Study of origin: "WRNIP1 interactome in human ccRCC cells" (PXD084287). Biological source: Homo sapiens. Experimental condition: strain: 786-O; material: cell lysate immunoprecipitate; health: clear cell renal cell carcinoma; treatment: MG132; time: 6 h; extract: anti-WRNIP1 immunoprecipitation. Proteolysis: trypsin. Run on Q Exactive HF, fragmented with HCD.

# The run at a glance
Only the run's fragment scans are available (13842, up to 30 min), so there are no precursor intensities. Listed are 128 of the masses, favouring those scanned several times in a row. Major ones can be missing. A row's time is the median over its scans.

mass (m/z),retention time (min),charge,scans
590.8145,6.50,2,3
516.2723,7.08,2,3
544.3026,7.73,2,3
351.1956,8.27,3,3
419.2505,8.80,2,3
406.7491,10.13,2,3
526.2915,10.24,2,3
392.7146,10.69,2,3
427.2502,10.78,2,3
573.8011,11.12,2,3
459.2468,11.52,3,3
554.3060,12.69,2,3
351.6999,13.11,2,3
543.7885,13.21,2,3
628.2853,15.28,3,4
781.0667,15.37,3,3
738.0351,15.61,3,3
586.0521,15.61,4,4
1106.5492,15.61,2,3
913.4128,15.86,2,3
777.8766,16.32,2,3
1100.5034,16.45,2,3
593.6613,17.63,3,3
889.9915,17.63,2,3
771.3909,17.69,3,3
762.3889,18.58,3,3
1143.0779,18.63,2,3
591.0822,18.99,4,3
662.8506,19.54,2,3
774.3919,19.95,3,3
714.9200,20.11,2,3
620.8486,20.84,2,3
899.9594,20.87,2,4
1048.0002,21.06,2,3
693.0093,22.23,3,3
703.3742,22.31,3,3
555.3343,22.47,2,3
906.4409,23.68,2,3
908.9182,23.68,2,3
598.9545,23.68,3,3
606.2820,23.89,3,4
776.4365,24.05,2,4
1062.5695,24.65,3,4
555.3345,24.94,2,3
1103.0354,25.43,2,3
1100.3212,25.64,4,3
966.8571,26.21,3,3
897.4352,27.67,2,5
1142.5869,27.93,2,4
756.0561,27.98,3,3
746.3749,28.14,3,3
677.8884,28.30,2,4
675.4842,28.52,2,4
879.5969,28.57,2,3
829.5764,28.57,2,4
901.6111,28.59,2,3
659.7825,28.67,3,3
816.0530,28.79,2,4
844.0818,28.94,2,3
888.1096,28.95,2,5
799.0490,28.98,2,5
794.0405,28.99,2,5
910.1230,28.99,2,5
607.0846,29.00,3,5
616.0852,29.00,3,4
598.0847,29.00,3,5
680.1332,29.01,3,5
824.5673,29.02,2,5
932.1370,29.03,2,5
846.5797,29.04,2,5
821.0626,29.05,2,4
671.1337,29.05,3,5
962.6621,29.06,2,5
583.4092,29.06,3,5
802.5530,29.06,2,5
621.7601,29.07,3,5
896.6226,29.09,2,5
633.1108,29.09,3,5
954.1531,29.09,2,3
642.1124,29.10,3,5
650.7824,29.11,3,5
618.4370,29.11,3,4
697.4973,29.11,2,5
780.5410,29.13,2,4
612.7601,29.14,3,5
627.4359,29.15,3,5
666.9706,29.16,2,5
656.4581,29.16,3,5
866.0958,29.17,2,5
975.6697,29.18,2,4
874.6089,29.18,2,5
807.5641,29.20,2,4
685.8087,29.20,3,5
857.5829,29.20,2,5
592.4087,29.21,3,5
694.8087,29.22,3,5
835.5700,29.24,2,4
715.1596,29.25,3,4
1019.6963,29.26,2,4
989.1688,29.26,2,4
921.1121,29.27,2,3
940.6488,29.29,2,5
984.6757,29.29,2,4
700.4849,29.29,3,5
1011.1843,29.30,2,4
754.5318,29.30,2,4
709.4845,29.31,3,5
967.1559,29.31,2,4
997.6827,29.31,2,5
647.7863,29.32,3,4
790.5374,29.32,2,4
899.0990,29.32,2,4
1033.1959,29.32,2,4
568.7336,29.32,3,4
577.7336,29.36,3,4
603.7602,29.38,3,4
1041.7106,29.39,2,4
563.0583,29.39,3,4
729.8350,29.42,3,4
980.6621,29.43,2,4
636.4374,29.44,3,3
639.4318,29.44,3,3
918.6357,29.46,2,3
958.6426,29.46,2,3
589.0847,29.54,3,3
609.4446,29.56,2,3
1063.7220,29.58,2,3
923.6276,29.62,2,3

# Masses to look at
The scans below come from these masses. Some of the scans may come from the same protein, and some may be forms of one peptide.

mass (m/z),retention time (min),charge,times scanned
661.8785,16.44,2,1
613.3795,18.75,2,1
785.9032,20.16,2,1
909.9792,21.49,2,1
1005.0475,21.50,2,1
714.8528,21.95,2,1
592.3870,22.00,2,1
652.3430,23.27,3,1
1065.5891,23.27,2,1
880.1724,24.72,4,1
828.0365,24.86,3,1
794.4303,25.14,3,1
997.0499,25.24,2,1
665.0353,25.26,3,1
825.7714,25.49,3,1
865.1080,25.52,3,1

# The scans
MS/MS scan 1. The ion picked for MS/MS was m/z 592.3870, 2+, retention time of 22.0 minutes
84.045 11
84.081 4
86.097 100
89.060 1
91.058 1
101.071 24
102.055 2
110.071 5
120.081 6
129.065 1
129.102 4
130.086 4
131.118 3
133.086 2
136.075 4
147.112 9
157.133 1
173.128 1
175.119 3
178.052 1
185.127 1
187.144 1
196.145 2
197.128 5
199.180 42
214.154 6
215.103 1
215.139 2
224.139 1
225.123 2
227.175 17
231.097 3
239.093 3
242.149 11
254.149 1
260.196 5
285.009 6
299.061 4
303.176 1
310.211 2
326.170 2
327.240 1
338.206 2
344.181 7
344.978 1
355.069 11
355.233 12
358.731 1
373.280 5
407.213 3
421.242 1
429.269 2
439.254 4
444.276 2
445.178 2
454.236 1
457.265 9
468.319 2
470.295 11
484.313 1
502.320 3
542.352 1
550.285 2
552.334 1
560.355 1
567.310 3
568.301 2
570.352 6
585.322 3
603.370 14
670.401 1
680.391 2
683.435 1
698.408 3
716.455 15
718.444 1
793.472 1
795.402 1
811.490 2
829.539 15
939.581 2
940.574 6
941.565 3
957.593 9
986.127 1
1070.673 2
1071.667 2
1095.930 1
Explained peaks:
- E-H2O immonium, 84.045
- K-NH3 immonium, 84.081
- L/I immonium, 86.097
- Q immonium, 101.071
- E immonium, 102.055
- y1-H2O, 129.102
- y1-NH3, 130.086
- y1, 147.112
- internal IT-CO, 187.144
- internal IT-H2O, 197.128
- a2, 199.180
- internal LQ-CO, 214.154
- internal IT, 215.139
- b2, 227.175
- internal TE, 231.097
- internal LQ, 242.149
- y2, 260.196
- internal ITE-H2O, 326.170
- a3, 327.240
- b3-NH3, 338.206
- internal ITE, 344.181
- b3, 355.233
- y6^2, 358.731
- y3, 373.280
- internal IITE, 457.265
- b4, 468.319
- y8-H2O^2, 470.295
- y4-H2O, 484.313
- y4, 502.320
- y5, 603.370
- y6, 716.455
- b7-H2O, 793.472
- b7, 811.490
- y7, 829.539
- y8-H2O, 939.581
- y8-NH3, 940.574
- y8, 957.593
- y9, 1070.673
- y9 isotope, 1071.667
Best hit: ILQIITELIK (confident)
From: ATP-dependent RNA helicase DHX29 (DHX29, Q7Z478)

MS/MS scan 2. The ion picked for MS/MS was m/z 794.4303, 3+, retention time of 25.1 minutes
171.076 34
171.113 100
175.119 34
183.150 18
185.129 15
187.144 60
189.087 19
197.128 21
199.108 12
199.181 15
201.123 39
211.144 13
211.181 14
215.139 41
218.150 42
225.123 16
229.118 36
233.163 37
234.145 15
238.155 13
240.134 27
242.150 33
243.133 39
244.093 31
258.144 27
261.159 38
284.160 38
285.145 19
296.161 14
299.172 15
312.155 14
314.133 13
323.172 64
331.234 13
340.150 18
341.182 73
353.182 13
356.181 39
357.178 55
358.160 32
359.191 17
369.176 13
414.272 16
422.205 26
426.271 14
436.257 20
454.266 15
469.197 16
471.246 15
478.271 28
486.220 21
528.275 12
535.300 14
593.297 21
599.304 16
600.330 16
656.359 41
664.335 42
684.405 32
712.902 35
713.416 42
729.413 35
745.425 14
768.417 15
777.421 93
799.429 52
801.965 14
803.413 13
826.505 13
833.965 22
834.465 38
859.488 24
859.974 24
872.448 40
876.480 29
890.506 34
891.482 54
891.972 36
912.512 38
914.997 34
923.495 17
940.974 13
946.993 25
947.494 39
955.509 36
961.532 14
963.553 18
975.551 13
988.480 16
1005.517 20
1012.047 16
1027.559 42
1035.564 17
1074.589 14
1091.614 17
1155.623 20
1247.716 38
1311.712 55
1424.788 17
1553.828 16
Explained peaks:
- b2, 171.113
- y2-NH3, 201.123
- y2, 218.150
- b3-H2O, 240.134
- b3, 258.144
- y3, 331.234
- internal DIE-H2O, 340.150
- b4-H2O, 341.182
- internal LQD, 357.178
- internal DIE, 358.160
- b4, 359.191
- y4-CH4SO, 414.272
- b5-H2O, 454.266
- internal DIEI, 471.246
- y4, 478.271
- internal QDIE, 486.220
- y5, 593.297
- b6, 600.330
- y12^2, 656.359
- y6, 664.335
- y13^2, 712.902
- y7-CH4SO, 713.416
- y14-H2O^2, 768.417
- y7, 777.421
- y15-CH4SO^2, 801.965
- y8-CH4SO, 826.505
- y15^2, 833.965
- y15^2 isotope, 834.465
- b16^2, 859.488
- y8, 890.506
- y16^2, 891.482
- y17-NH3^2, 946.993
- y17-NH3^2 isotope, 947.494
- y17^2, 955.509
- y18^2, 1012.047
- y9, 1027.559
- y10, 1155.623
- y12-CH4SO, 1247.716
- y12, 1311.712
- y13, 1424.788
- y14, 1553.828
Best hit: GLSTLQDIEIGVQHILADM(+15.99)IAK (confident)
From: S1 RNA-binding domain-containing protein 1 (SRBD1, Q8N5C6)

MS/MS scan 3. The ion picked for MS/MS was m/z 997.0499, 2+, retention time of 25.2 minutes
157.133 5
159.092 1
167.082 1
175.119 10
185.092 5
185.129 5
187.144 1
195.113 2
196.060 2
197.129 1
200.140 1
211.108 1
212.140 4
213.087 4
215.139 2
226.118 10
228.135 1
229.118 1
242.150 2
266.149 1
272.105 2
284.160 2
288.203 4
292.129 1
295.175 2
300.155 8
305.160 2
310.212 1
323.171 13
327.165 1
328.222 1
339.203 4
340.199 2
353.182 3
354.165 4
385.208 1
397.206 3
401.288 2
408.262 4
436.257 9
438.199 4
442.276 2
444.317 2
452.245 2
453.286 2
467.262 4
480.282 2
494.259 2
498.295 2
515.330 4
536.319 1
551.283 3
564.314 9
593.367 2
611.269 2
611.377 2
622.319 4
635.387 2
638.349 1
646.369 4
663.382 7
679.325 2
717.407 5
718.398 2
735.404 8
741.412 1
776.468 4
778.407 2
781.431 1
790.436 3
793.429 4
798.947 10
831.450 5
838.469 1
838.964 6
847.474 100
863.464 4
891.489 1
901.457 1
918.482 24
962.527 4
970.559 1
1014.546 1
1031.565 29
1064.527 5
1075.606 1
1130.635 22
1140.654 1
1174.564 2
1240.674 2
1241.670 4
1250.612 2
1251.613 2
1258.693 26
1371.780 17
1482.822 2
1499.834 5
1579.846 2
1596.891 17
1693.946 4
Explained peaks:
- a2, 157.133
- y1, 175.119
- internal DP-CO, 185.092
- b2, 185.129
- internal PP, 195.113
- internal QV-CO, 200.140
- internal DP, 213.087
- internal PQ, 226.118
- internal QV, 228.135
- internal LD, 229.118
- internal QL, 242.150
- y2, 288.203
- b3, 300.155
- internal PPQ, 323.171
- internal PQL, 339.203
- b4, 397.206
- y3, 401.288
- internal PPQL, 436.257
- internal DPPQ, 438.199
- internal PQLQ, 467.262
- b5, 494.259
- y4, 515.330
- internal PPQLQ, 564.314
- b6, 622.319
- y5, 646.369
- internal PPQLQV, 663.382
- y6, 717.407
- b7, 735.404
- y13-H2O^2, 741.412
- y14-NH3^2, 790.436
- y14^2, 798.947
- y7, 831.450
- y15-H2O^2, 838.469
- y15-NH3^2, 838.964
- y15^2, 847.474
- b8, 863.464
- y8-NH3, 901.457
- y8, 918.482
- b9, 962.527
- y9-NH3, 1014.546
- y9, 1031.565
- b10, 1075.606
- y10, 1130.635
- y11-H2O, 1240.674
- y11-NH3, 1241.670
- y11, 1258.693
- y12, 1371.780
- y13-NH3, 1482.822
- y13, 1499.834
- y14, 1596.891
- y15, 1693.946
Best hit: ALDPPQLQVISNAMNLLR (confident)
From: ATP-dependent RNA helicase DHX29 (DHX29, Q7Z478)

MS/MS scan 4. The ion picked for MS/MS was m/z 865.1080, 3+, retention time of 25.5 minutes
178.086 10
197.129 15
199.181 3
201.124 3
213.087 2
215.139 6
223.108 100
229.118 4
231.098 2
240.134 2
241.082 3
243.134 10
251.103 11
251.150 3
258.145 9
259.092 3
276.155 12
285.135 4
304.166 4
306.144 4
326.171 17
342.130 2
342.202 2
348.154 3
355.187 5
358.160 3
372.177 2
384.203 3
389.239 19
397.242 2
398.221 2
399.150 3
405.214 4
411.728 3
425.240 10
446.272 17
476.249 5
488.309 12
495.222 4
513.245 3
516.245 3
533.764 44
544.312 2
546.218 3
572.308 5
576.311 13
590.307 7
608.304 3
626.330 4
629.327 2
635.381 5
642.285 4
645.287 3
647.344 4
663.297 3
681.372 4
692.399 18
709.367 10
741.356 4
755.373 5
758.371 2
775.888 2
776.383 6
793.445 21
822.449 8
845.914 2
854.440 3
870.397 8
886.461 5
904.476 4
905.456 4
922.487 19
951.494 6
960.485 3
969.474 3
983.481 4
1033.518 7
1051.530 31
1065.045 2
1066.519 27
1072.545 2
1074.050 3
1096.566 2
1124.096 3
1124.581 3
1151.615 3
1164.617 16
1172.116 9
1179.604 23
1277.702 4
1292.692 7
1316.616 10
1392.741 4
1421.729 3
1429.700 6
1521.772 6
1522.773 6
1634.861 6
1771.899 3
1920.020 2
Explained peaks:
- internal PV, 197.129
- internal VE-CO, 201.124
- internal ET-H2O, 213.087
- internal LE-CO, 215.139
- a2, 223.108
- internal VE, 229.118
- internal ET, 231.098
- internal EE-H2O, 241.082
- internal LE, 243.134
- b2, 251.103
- internal HL, 251.150
- y2-H2O, 258.145
- internal EE, 259.092
- y2, 276.155
- internal FH, 285.135
- internal GFV, 304.166
- internal TGF, 306.144
- internal PVE, 326.171
- internal DII, 342.202
- b3, 348.154
- internal LED, 358.160
- internal IEE, 372.177
- internal VFH, 384.203
- y3, 389.239
- internal FHL, 398.221
- internal TGFV, 405.214
- internal PVEV, 425.240
- y4, 488.309
- internal HLED, 495.222
- internal EVFH, 513.245
- internal PVEVF, 572.308
- y5, 635.381
- y6, 692.399
- internal PVEVFH, 709.367
- y7, 793.445
- y15^2, 886.461
- y8-H2O, 904.476
- y8-NH3, 905.456
- y8, 922.487
- y9-H2O, 1033.518
- y9, 1051.530
- y18-H2O^2, 1065.045
- b9, 1072.545
- y18^2, 1074.050
- y10, 1164.617
- y20^2, 1172.116
- y11, 1277.702
- b11, 1316.616
- b12, 1429.700
- y13, 1521.772
- y13 isotope, 1522.773
- y14, 1634.861
- y15, 1771.899
Best hit: SYPVEVFHLEDIIEETGFVLEK (confident)
From: ATP-dependent RNA helicase DHX29 (DHX29, Q7Z478)

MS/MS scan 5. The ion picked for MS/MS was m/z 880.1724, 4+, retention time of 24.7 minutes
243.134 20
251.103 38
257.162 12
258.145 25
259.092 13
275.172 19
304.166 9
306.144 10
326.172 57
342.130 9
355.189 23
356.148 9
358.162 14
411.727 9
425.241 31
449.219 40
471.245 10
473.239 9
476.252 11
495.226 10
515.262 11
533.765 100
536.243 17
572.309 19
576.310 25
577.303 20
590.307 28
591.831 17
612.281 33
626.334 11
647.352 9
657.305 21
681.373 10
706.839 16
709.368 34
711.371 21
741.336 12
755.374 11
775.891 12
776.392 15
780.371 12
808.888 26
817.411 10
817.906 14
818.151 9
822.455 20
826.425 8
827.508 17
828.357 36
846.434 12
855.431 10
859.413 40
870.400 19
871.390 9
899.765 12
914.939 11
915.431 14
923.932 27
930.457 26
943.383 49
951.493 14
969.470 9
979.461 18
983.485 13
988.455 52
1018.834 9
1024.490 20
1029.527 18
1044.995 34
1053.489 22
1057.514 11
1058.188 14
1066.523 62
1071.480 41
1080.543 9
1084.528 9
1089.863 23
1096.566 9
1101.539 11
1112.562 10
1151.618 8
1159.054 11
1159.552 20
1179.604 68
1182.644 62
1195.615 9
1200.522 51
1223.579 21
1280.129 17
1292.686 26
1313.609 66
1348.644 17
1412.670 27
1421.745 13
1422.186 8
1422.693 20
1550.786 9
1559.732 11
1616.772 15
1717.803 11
Compared with scan 4, this peptide measures about 924.36 Da heavier. Shared peaks include scan 4's b2. Moved by the same mass: scan 4's y2 to 1200.522 (y9 here), y3 to 1313.609 (y10 here), y4 to 1412.670 (y11 here), y5 to 1559.732 (y12 here), y6 to 1616.772 (y13 here).
Explained peaks:
- internal LE, 243.134
- b2, 251.103
- y2-H2O, 257.162
- y2-NH3, 258.145
- internal EE, 259.092
- y2, 275.172
- internal GFV, 304.166
- internal TGF, 306.144
- internal PVE, 326.172
- internal LED, 358.162
- internal PVEV, 425.241
- y3, 449.219
- internal LEDI, 471.245
- y8^2, 536.243
- internal PVEVF, 572.309
- y4, 612.281
- y10^2, 657.305
- y11^2, 706.839
- internal PVEVFH, 709.368
- y5, 741.336
- y12^2, 780.371
- y13^2, 808.888
- y6, 828.357
- y14^2, 859.413
- y15-H2O^2, 914.939
- y15-NH3^2, 915.431
- y15^2, 923.932
- y7, 943.383
- b25^3, 969.470
- y16-H2O^2, 979.461
- y16^2, 988.455
- y25^3, 1024.490
- y17^2, 1044.995
- y26^3, 1057.514
- y8, 1071.480
- y27^3, 1089.863
- y18^2, 1101.539
- y19^2, 1159.054
- y19^2 isotope, 1159.552
- y9, 1200.522
- y20^2, 1223.579
- y21^2, 1280.129
- y10, 1313.609
- y22^2, 1348.644
- y11, 1412.670
- y23^2, 1422.186
- y23^2 isotope, 1422.693
- y12, 1559.732
- y13, 1616.772
- y14, 1717.803
Best hit: SYPVEVFHLEDIIEETGFVLEKDSEYC(+71.04)QK (fairly confident)
From: ATP-dependent RNA helicase DHX29 (DHX29, Q7Z478)

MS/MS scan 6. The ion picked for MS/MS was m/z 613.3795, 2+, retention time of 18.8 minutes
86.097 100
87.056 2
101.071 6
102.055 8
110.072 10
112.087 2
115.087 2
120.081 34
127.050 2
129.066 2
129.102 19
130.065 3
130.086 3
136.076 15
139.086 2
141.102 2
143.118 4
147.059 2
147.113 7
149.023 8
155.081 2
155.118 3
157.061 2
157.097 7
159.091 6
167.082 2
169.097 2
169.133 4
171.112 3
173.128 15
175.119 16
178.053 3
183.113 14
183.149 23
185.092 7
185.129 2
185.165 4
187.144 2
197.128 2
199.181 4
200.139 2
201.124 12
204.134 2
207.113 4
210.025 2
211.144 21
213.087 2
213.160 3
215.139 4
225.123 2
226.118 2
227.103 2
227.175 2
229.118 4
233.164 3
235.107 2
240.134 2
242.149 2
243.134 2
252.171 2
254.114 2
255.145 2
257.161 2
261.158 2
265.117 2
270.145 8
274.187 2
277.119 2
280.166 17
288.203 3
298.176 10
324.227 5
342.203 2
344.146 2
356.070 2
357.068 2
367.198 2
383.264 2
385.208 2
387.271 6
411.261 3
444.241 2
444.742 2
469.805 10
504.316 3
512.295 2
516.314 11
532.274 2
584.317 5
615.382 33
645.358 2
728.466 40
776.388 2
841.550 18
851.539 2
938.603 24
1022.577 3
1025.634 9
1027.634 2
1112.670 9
Explained peaks:
- L/I immonium, 86.097
- E immonium, 102.055
- R-NH3 immonium, 112.087
- internal SP-CO, 157.097
- internal SP-H2O, 167.082
- a2, 173.128
- y1, 175.119
- b2-H2O, 183.113
- internal PL-CO, 183.149
- internal SP, 185.092
- internal IV-CO, 185.165
- internal LI-CO, 199.181
- b2, 201.124
- internal PL, 211.144
- internal IV, 213.160
- internal EI-CO, 215.139
- internal EI-H2O, 225.123
- internal LI, 227.175
- internal VE, 229.118
- internal EI, 243.134
- y2-NH3, 257.161
- b3-H2O, 270.145
- y2, 274.187
- internal SPL-H2O, 280.166
- internal SPL, 298.176
- internal PLI, 324.227
- internal IVE, 342.203
- b4-H2O, 367.198
- b4, 385.208
- y3, 387.271
- internal SPLI, 411.261
- y8^2, 469.805
- y9-H2O^2, 504.316
- y4, 516.314
- y5, 615.382
- y6, 728.466
- y7, 841.550
- y8, 938.603
- y9, 1025.634
- y10, 1112.670
Best hit: LSSPLIVEIVR (confident)
From: Leucine-zipper-like transcriptional regulator 1 (LZTR1, Q8N653)

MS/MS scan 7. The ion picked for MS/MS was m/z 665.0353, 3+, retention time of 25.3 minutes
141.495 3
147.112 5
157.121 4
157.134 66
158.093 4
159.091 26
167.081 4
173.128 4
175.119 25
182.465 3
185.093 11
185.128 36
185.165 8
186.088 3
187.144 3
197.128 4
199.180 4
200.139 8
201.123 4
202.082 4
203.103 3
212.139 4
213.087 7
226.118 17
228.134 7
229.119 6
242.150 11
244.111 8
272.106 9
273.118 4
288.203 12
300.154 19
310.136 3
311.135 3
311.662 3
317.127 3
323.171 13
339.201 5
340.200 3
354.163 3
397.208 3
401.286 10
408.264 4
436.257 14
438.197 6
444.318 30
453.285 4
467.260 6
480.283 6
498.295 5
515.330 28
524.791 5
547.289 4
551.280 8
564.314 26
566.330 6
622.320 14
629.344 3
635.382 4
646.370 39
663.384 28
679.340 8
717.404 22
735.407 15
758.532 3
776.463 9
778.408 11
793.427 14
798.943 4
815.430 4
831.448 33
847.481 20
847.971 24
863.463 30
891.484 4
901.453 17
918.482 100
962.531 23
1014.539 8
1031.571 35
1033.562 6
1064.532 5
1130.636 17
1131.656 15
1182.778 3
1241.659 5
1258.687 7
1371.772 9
The same neutral mass as scan 3, in a different charge state and at about the same time. Shared peaks include that scan's y7, y8, y9, y10, y11, y12, y14^2 and y15^2.
Explained peaks:
- a2, 157.134
- y1-NH3, 158.093
- internal IS-CO, 173.128
- y1, 175.119
- internal DP-CO, 185.093
- b2, 185.128
- internal NA, 186.088
- internal QV-CO, 200.139
- internal IS, 201.123
- internal SN, 202.082
- internal DP, 213.087
- internal PQ, 226.118
- internal QV, 228.134
- internal LD, 229.119
- internal QL, 242.150
- internal SNA, 273.118
- y2, 288.203
- b3, 300.154
- internal NAM, 317.127
- internal PPQ, 323.171
- internal PQL, 339.201
- b4, 397.208
- y3, 401.286
- internal PPQL, 436.257
- internal DPPQ, 438.197
- internal PQLQ, 467.260
- y4, 515.330
- internal PPQLQ, 564.314
- internal PQLQV, 566.330
- b6, 622.320
- y5-NH3, 629.344
- y5, 646.370
- internal PPQLQV, 663.384
- y6, 717.404
- b7, 735.407
- y14^2, 798.943
- y7, 831.448
- y15^2, 847.481
- b8, 863.463
- y8-NH3, 901.453
- y8, 918.482
- b9, 962.531
- y9-NH3, 1014.539
- y9, 1031.571
- y10, 1130.636
- y11-NH3, 1241.659
- y11, 1258.687
- y12, 1371.772
Best hit: ALDPPQLQVISNAMNLLR (confident)
From: ATP-dependent RNA helicase DHX29 (DHX29, Q7Z478)

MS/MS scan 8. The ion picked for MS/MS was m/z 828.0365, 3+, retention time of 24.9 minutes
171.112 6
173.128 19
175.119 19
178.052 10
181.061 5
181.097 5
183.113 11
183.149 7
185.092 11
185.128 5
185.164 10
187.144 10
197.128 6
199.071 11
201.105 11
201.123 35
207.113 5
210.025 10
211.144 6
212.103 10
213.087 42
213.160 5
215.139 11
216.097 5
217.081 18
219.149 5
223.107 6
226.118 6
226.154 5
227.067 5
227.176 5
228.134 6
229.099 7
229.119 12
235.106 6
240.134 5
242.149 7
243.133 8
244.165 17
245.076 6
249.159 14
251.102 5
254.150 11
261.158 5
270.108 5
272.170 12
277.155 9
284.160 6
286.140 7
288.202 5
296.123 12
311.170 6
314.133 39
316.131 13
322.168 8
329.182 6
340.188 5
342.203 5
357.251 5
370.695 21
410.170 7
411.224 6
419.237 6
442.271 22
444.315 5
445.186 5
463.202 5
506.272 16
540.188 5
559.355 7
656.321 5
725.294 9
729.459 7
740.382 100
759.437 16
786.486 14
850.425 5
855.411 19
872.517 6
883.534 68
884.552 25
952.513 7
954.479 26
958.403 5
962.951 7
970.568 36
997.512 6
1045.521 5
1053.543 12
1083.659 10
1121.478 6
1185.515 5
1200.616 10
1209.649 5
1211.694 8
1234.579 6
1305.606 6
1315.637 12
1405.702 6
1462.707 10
Explained peaks:
- y1, 175.119
- a2, 217.081
- b2-H2O, 227.067
- b2, 245.076
- y2, 272.170
- a3, 314.133
- internal PMS, 316.131
- y5^2, 322.168
- y6^2, 370.695
- internal FFD, 410.170
- internal VVDP, 411.224
- y3, 419.237
- internal PMSF, 463.202
- y4, 506.272
- b5-H2O, 540.188
- internal PMSFFD, 725.294
- y6, 740.382
- y7, 855.411
- y8, 954.479
- y16^2, 962.951
- y9, 1053.543
- y10, 1200.616
- y11, 1315.637
- y12, 1462.707
Best hit: EDPDTPMSFFDFVVDPHSFPR (confident)
From: Non-structural maintenance of chromosomes element 4 homolog A (NSMCE4A, Q9NXX6)

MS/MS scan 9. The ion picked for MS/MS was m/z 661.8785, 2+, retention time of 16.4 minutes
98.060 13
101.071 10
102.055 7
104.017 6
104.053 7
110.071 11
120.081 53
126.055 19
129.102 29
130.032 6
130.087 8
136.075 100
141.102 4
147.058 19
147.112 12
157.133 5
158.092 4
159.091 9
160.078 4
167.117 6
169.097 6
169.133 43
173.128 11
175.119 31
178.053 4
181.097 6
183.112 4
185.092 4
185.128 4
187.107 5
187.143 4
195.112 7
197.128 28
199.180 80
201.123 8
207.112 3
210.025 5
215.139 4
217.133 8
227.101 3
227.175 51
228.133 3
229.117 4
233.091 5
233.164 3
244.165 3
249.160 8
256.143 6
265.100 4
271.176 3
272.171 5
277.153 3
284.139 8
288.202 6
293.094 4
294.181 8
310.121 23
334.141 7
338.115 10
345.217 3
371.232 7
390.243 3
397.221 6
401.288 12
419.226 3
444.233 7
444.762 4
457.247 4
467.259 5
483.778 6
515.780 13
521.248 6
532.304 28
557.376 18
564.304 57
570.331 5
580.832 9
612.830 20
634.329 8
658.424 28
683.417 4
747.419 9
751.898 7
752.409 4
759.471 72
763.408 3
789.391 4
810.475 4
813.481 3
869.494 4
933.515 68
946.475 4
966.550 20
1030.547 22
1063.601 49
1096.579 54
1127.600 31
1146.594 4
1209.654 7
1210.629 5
Explained peaks:
- Y immonium, 136.075
- y1-NH3, 158.092
- y1, 175.119
- a2, 199.180
- b2, 227.175
- y2-NH3, 271.176
- y2, 288.202
- y7-H2O^2, 371.232
- y3, 401.288
- y8^2, 467.259
- y5, 557.376
- y6, 658.424
- y7, 759.471
- y8, 933.515
- y9, 1096.579
- y10, 1209.654
Best hit: LLYC(+71.04)TTGVLLR (fairly confident)
From: ATP-dependent RNA helicase DHX29 (DHX29, Q7Z478) (or a close relative)

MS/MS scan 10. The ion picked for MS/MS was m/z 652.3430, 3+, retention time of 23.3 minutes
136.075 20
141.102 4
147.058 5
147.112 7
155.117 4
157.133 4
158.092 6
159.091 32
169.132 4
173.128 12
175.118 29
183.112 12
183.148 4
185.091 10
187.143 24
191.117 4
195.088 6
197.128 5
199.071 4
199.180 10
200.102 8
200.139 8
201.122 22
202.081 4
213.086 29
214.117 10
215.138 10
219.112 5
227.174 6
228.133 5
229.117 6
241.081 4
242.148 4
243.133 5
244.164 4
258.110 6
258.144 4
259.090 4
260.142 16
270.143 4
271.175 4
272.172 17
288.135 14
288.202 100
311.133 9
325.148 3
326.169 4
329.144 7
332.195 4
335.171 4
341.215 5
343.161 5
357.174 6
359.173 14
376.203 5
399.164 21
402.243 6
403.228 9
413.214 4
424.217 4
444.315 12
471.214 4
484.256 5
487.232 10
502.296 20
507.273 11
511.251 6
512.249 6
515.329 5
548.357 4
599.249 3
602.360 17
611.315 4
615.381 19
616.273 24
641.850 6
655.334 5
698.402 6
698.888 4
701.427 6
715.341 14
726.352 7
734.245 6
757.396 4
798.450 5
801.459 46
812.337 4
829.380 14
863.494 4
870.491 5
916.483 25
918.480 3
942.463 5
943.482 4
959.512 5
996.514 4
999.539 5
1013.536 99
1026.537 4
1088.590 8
Explained peaks:
- a1, 147.058
- y1-NH3, 158.092
- W immonium, 159.091
- y1, 175.118
- internal PD-CO, 185.091
- internal AQ, 200.102
- internal NI-CO, 200.139
- internal EV-CO, 201.122
- internal PD, 213.086
- internal VN, 214.117
- internal NI, 228.133
- internal EV, 229.117
- a2, 260.142
- y2-NH3, 271.175
- b2, 288.135
- y2, 288.202
- internal AQE-H2O, 311.133
- internal EVN-H2O, 325.148
- internal IPD, 326.169
- internal AQE, 329.144
- internal EVN, 343.161
- internal QEV, 357.174
- b3, 359.173
- internal PDW, 399.164
- y3, 403.228
- b4, 487.232
- y4, 502.296
- y8^2, 507.273
- internal IPDW, 512.249
- b5-NH3, 599.249
- internal PDWIV, 611.315
- y5, 615.381
- b5, 616.273
- b6, 715.341
- y6, 801.459
- b7, 829.380
- y7, 916.483
- b8, 942.463
- y8-NH3, 996.514
- y8, 1013.536
Best hit: C(+71.04)LAQEVNIPDWIVDLR (leaning)
From: Ribosomal biogenesis protein LAS1L (LAS1L, Q9Y4W2), if the peptide is right

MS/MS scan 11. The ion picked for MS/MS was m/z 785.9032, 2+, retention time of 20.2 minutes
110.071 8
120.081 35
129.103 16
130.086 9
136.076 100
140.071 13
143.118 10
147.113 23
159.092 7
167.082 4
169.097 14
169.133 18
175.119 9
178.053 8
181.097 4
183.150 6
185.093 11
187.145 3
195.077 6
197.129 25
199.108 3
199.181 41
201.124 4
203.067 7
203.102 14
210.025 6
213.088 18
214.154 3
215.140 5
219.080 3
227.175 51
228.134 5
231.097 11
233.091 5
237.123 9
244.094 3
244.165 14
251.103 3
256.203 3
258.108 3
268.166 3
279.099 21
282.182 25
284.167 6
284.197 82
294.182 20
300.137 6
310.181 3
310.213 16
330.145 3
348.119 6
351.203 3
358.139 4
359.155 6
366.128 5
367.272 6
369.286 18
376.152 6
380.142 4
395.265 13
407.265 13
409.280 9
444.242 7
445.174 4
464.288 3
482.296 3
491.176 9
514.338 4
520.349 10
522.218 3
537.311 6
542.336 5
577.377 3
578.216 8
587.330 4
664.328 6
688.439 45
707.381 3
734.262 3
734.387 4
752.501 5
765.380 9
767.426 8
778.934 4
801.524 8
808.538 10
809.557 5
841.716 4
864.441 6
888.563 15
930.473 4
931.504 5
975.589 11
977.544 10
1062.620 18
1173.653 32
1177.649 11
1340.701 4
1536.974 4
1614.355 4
Explained peaks:
- F immonium, 120.081
- y1-H2O, 129.103
- y1-NH3, 130.086
- Y immonium, 136.076
- y1, 147.113
- a2, 203.102
- b2-H2O, 213.088
- b2, 231.097
- internal LPA, 282.182
- y2, 294.182
- internal YDS-H2O, 348.119
- internal YDS, 366.128
- b3-H2O, 376.152
- internal LPAL, 395.265
- y3, 407.265
- b4-H2O, 491.176
- y4, 520.349
- internal PALLF, 542.336
- b5-H2O, 578.216
- y6, 688.439
- y7, 801.524
- y8, 888.563
- y9, 975.589
- y10, 1062.620
- y11, 1177.649
- y12, 1340.701
Best hit: ETYDSSSLPALLFK (confident)
From: Centromere protein U (CENPU, Q71F23)

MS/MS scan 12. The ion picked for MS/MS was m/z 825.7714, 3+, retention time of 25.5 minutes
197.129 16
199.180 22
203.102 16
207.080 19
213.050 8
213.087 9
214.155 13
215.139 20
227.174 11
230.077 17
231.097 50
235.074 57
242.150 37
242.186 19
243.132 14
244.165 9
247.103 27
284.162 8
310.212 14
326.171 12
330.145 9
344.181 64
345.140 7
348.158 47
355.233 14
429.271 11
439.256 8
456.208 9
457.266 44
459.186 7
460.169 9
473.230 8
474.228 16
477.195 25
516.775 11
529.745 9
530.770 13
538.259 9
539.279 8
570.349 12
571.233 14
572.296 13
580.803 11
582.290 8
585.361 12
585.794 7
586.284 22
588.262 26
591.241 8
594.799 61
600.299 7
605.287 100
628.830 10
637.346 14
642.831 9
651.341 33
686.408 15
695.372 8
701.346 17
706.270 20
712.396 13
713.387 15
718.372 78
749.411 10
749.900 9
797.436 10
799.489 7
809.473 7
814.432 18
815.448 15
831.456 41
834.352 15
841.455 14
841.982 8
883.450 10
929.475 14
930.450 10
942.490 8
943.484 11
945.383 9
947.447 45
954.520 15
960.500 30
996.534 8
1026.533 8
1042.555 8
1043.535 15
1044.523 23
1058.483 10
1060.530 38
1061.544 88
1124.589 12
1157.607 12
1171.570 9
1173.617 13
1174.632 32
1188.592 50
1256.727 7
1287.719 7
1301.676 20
Explained peaks:
- internal IT-H2O, 197.129
- internal IL-CO, 199.180
- internal TE-CO, 203.102
- a2, 207.080
- internal TE-H2O, 213.087
- internal LQ-CO, 214.155
- internal IT, 215.139
- internal IL, 227.174
- y2-NH3, 230.077
- internal TE, 231.097
- b2, 235.074
- internal LQ, 242.150
- internal KI, 242.186
- internal LE, 243.132
- y2, 247.103
- b3-CH4SO, 284.162
- internal ITE-H2O, 326.171
- b3-H2O, 330.145
- internal ITE, 344.181
- internal TEN, 345.140
- b3, 348.158
- internal ILQ, 355.233
- internal IITE, 457.266
- b4-H2O, 459.186
- y4-NH3, 460.169
- b8^2, 474.228
- b4, 477.195
- b9^2, 530.770
- b10-H2O^2, 585.794
- b10-NH3^2, 586.284
- y5-NH3, 588.262
- b5, 591.241
- b10^2, 594.799
- y5, 605.287
- b11-NH3^2, 642.831
- b11^2, 651.341
- y6-NH3, 701.346
- b6, 706.270
- y6, 718.372
- b13-NH3^2, 749.900
- y7-NH3, 814.432
- y7, 831.456
- b8-CH4SO, 883.450
- y8-H2O, 942.490
- b8, 947.447
- y8, 960.500
- b9-CH4SO, 996.534
- y9-H2O, 1043.535
- y9-NH3, 1044.523
- b9, 1060.530
- y9, 1061.544
- b10-CH4SO, 1124.589
- y10-NH3, 1157.607
- b10-NH3, 1171.570
- y10, 1174.632
- b10, 1188.592
- y11, 1287.719
- b11, 1301.676
Best hit: M(+15.99)SLENDKILQIITELIKTENN (confident)
From: ATP-dependent RNA helicase DHX29 (DHX29, Q7Z478)

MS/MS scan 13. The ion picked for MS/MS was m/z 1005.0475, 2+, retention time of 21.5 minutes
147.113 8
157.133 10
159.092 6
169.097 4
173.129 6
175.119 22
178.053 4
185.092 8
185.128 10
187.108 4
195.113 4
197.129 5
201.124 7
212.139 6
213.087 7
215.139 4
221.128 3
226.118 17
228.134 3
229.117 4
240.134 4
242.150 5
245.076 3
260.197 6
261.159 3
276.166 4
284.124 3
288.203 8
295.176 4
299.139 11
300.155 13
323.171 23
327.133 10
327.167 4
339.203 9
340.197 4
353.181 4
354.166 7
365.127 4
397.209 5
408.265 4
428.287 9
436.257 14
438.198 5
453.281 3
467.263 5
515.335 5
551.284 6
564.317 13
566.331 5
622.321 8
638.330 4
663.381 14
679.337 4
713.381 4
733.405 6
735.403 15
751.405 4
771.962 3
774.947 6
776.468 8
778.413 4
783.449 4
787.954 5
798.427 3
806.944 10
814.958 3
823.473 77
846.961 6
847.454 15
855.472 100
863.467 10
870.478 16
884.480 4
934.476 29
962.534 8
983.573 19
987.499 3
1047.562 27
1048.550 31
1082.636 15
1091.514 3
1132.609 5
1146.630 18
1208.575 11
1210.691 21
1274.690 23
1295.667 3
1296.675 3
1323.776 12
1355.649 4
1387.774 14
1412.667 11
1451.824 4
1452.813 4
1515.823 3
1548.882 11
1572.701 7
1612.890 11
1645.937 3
Relative to scan 3, the neutral mass is about 16.00 Da heavier. Recurring here: that scan's b4, b6, b7, b8, b9, y1, y2 and y4. Moved by the same mass: that scan's y6 to 733.405, y7 to 847.454, y8 to 934.476, y9 to 1047.562, y10 to 1146.630.
Explained peaks:
- a2, 157.133
- y1, 175.119
- b2, 185.128
- y2, 288.203
- b3, 300.155
- internal PPQ, 323.171
- internal PQL, 339.203
- b4, 397.209
- internal PPQL, 436.257
- internal DPPQ, 438.198
- internal PQLQ, 467.263
- y4, 515.335
- internal PPQLQ, 564.317
- internal PQLQV, 566.331
- b6, 622.321
- internal PPQLQV, 663.381
- y6, 733.405
- b7, 735.403
- y14-CH4SO^2, 774.947
- y7-CH4SO, 783.449
- y14-NH3^2, 798.427
- y14^2, 806.944
- y15-CH4SO^2, 823.473
- y15-NH3^2, 846.961
- y7, 847.454
- y15^2, 855.472
- b8, 863.467
- y8-CH4SO, 870.478
- y8, 934.476
- b9, 962.534
- y9, 1047.562
- y10-CH4SO, 1082.636
- y10, 1146.630
- y11-CH4SO, 1210.691
- y11, 1274.690
- y12-CH4SO, 1323.776
- y12, 1387.774
- y13-CH4SO, 1451.824
- y13, 1515.823
- y14-CH4SO, 1548.882
- y14, 1612.890
- y15-CH4SO, 1645.937
Best hit: ALDPPQLQVISNAM(+15.99)NLLR (confident)
From: ATP-dependent RNA helicase DHX29 (DHX29, Q7Z478)

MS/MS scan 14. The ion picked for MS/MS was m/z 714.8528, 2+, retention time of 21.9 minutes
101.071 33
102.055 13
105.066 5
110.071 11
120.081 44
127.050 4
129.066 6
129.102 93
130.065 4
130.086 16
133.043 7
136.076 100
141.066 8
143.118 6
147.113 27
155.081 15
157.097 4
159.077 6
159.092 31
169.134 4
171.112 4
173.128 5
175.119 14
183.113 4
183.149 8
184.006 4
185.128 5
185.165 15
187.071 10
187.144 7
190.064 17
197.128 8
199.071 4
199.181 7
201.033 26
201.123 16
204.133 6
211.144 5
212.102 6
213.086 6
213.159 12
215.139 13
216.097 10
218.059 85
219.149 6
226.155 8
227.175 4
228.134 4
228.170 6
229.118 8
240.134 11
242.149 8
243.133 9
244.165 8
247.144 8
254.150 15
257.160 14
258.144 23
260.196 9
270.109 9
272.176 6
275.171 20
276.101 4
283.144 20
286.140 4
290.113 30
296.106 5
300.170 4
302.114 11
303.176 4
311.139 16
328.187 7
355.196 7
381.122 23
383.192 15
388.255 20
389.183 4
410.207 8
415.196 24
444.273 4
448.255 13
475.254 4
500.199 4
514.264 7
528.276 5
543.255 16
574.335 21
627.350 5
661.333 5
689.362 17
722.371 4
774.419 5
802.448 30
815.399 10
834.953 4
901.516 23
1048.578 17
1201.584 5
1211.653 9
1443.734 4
Explained peaks:
- Q immonium, 101.071
- F immonium, 120.081
- y1-H2O, 129.102
- y1-NH3, 130.086
- C(cam) immonium, 133.043
- Y immonium, 136.076
- y1, 147.113
- W immonium, 159.092
- a2, 190.064
- b2, 218.059
- y2-H2O, 257.160
- y2-NH3, 258.144
- y2, 275.171
- internal VLD, 328.187
- b3, 381.122
- y3, 388.255
- internal YFV, 410.207
- internal LDW, 415.196
- internal FVLD, 475.254
- internal VLDW, 514.264
- internal DWLQ, 543.255
- y4, 574.335
- y5, 689.362
- y6, 802.448
- y7, 901.516
- y8, 1048.578
- y9, 1211.653
Best hit: GC(+57.02)YFVLDWLQK (confident)
From: Ribosomal biogenesis protein LAS1L (LAS1L, Q9Y4W2)

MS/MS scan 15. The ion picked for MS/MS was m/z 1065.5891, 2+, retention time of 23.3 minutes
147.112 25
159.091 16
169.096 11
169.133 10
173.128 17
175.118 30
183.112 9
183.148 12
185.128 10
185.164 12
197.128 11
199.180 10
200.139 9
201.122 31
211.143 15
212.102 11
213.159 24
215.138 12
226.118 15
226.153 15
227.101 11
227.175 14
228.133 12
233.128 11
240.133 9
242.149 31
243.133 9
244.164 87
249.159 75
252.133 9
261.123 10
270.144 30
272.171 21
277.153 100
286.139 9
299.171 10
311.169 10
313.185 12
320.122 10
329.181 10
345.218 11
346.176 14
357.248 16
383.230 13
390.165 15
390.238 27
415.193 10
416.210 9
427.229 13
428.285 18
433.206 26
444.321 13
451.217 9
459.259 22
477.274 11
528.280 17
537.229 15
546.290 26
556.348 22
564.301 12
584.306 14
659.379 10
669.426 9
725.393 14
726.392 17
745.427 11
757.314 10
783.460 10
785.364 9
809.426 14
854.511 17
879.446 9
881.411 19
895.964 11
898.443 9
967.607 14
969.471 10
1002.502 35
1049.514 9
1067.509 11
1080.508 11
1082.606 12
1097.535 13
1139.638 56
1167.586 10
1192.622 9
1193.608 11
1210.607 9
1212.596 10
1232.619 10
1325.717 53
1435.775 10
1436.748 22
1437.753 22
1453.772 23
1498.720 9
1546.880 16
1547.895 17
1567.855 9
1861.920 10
Explained peaks:
- y1, 147.112
- W immonium, 159.091
- internal LS-CO, 173.128
- internal LS-H2O, 183.112
- internal LP-CO, 183.148
- internal LA, 185.128
- internal LL-CO, 199.180
- internal NI-CO, 200.139
- internal LS, 201.122
- internal LP, 211.143
- y2-H2O, 226.153
- internal LL, 227.175
- internal NI, 228.133
- internal IQ, 242.149
- y2, 244.164
- a2, 249.159
- b2, 277.153
- internal GDL, 286.139
- internal LAN, 299.171
- internal SIQ-H2O, 311.169
- internal IQA, 313.185
- internal SIQ, 329.181
- y3, 357.248
- b3, 390.238
- internal SSIQ, 416.210
- internal ANIQ, 427.229
- y4, 428.285
- b4-H2O, 459.259
- b4, 477.274
- b5-H2O, 546.290
- y5, 556.348
- b5, 564.301
- b6-H2O, 659.379
- y6, 669.426
- y7, 783.460
- y8, 854.511
- y10, 1082.606
- y11, 1139.638
- y12, 1325.717
- y13-H2O, 1435.775
- y13-NH3, 1436.748
- y13-NH3 isotope, 1437.753
- y13, 1453.772
Best hit: YLLSSIQWGDLANIQALPK (fairly confident)
From: AFG2-interacting ribosome maturation factor (AIRIM, Q9NX04)

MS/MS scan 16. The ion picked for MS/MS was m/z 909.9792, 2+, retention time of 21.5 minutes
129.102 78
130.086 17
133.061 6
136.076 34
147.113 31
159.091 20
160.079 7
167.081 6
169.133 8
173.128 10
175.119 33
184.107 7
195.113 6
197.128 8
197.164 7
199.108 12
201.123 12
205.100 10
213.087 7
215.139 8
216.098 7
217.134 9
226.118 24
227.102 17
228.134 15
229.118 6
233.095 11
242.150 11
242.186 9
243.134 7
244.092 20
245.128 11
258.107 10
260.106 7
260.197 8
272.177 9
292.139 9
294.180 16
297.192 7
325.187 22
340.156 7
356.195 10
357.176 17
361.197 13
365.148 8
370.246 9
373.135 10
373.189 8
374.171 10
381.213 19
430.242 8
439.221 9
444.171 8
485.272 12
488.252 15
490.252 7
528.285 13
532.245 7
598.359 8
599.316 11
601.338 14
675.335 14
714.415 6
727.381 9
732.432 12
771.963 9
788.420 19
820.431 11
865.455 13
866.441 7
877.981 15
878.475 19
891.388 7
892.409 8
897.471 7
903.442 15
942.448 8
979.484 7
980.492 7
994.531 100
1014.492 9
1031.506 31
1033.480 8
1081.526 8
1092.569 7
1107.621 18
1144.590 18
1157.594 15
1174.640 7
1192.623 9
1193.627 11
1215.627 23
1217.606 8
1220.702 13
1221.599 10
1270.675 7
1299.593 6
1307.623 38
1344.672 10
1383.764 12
Explained peaks:
- y1-H2O, 129.102
- y1-NH3, 130.086
- Y immonium, 136.076
- y1, 147.113
- b2, 242.186
- y2, 294.180
- b3, 370.246
- y3, 381.213
- b4, 485.272
- b8^2, 490.252
- y4, 528.285
- b5, 598.359
- y5, 599.316
- y6, 727.381
- p-CH4SO^2, 877.981
- p-CH4SO^2 isotope, 878.475
- b8, 979.484
- b8 isotope, 980.492
- y9-CH4SO, 994.531
- b9, 1092.569
- y10-CH4SO, 1157.594
- y10, 1221.599
- y11-CH4SO, 1270.675
Best hit: KLQDLYM(+15.99)ALQAFSFK (confident)
From: ATP-dependent RNA helicase DHX29 (DHX29, Q7Z478)

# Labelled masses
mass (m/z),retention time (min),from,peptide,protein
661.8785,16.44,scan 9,LLYC(+71.04)TTGVLLR,DHX29 (or a close relative)
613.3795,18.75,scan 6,LSSPLIVEIVR,LZTR1
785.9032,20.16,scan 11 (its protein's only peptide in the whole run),ETYDSSSLPALLFK,CENPU (rests on one peptide)
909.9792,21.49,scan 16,KLQDLYM(+15.99)ALQAFSFK,DHX29
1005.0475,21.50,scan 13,ALDPPQLQVISNAM(+15.99)NLLR,DHX29
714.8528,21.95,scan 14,GC(+57.02)YFVLDWLQK,LAS1L
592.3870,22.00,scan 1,ILQIITELIK,DHX29
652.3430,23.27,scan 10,C(+71.04)LAQEVNIPDWIVDLR (uncertain),"LAS1L, if the peptide is right"
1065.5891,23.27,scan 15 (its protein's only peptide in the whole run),YLLSSIQWGDLANIQALPK,AIRIM (rests on one peptide)
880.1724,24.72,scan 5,SYPVEVFHLEDIIEETGFVLEKDSEYC(+71.04)QK,DHX29
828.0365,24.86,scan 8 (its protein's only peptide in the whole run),EDPDTPMSFFDFVVDPHSFPR,NSMCE4A (rests on one peptide)
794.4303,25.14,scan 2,GLSTLQDIEIGVQHILADM(+15.99)IAK,SRBD1
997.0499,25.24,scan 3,ALDPPQLQVISNAMNLLR,DHX29
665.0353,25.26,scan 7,ALDPPQLQVISNAMNLLR,DHX29
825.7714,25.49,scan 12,M(+15.99)SLENDKILQIITELIKTENN,DHX29
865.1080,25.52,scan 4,SYPVEVFHLEDIIEETGFVLEK,DHX29

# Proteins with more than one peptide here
- Scans 1, 3, 4, 5, 7, 9, 12, 13 and 16: 7 peptides of ATP-dependent RNA helicase DHX29 (DHX29, Q7Z478). These scans cover residues 123-137, 675-685, 758-786, 1037-1054 and 1349-1369 of its 1369 residues. 1 of the peptides could also come from a close relative.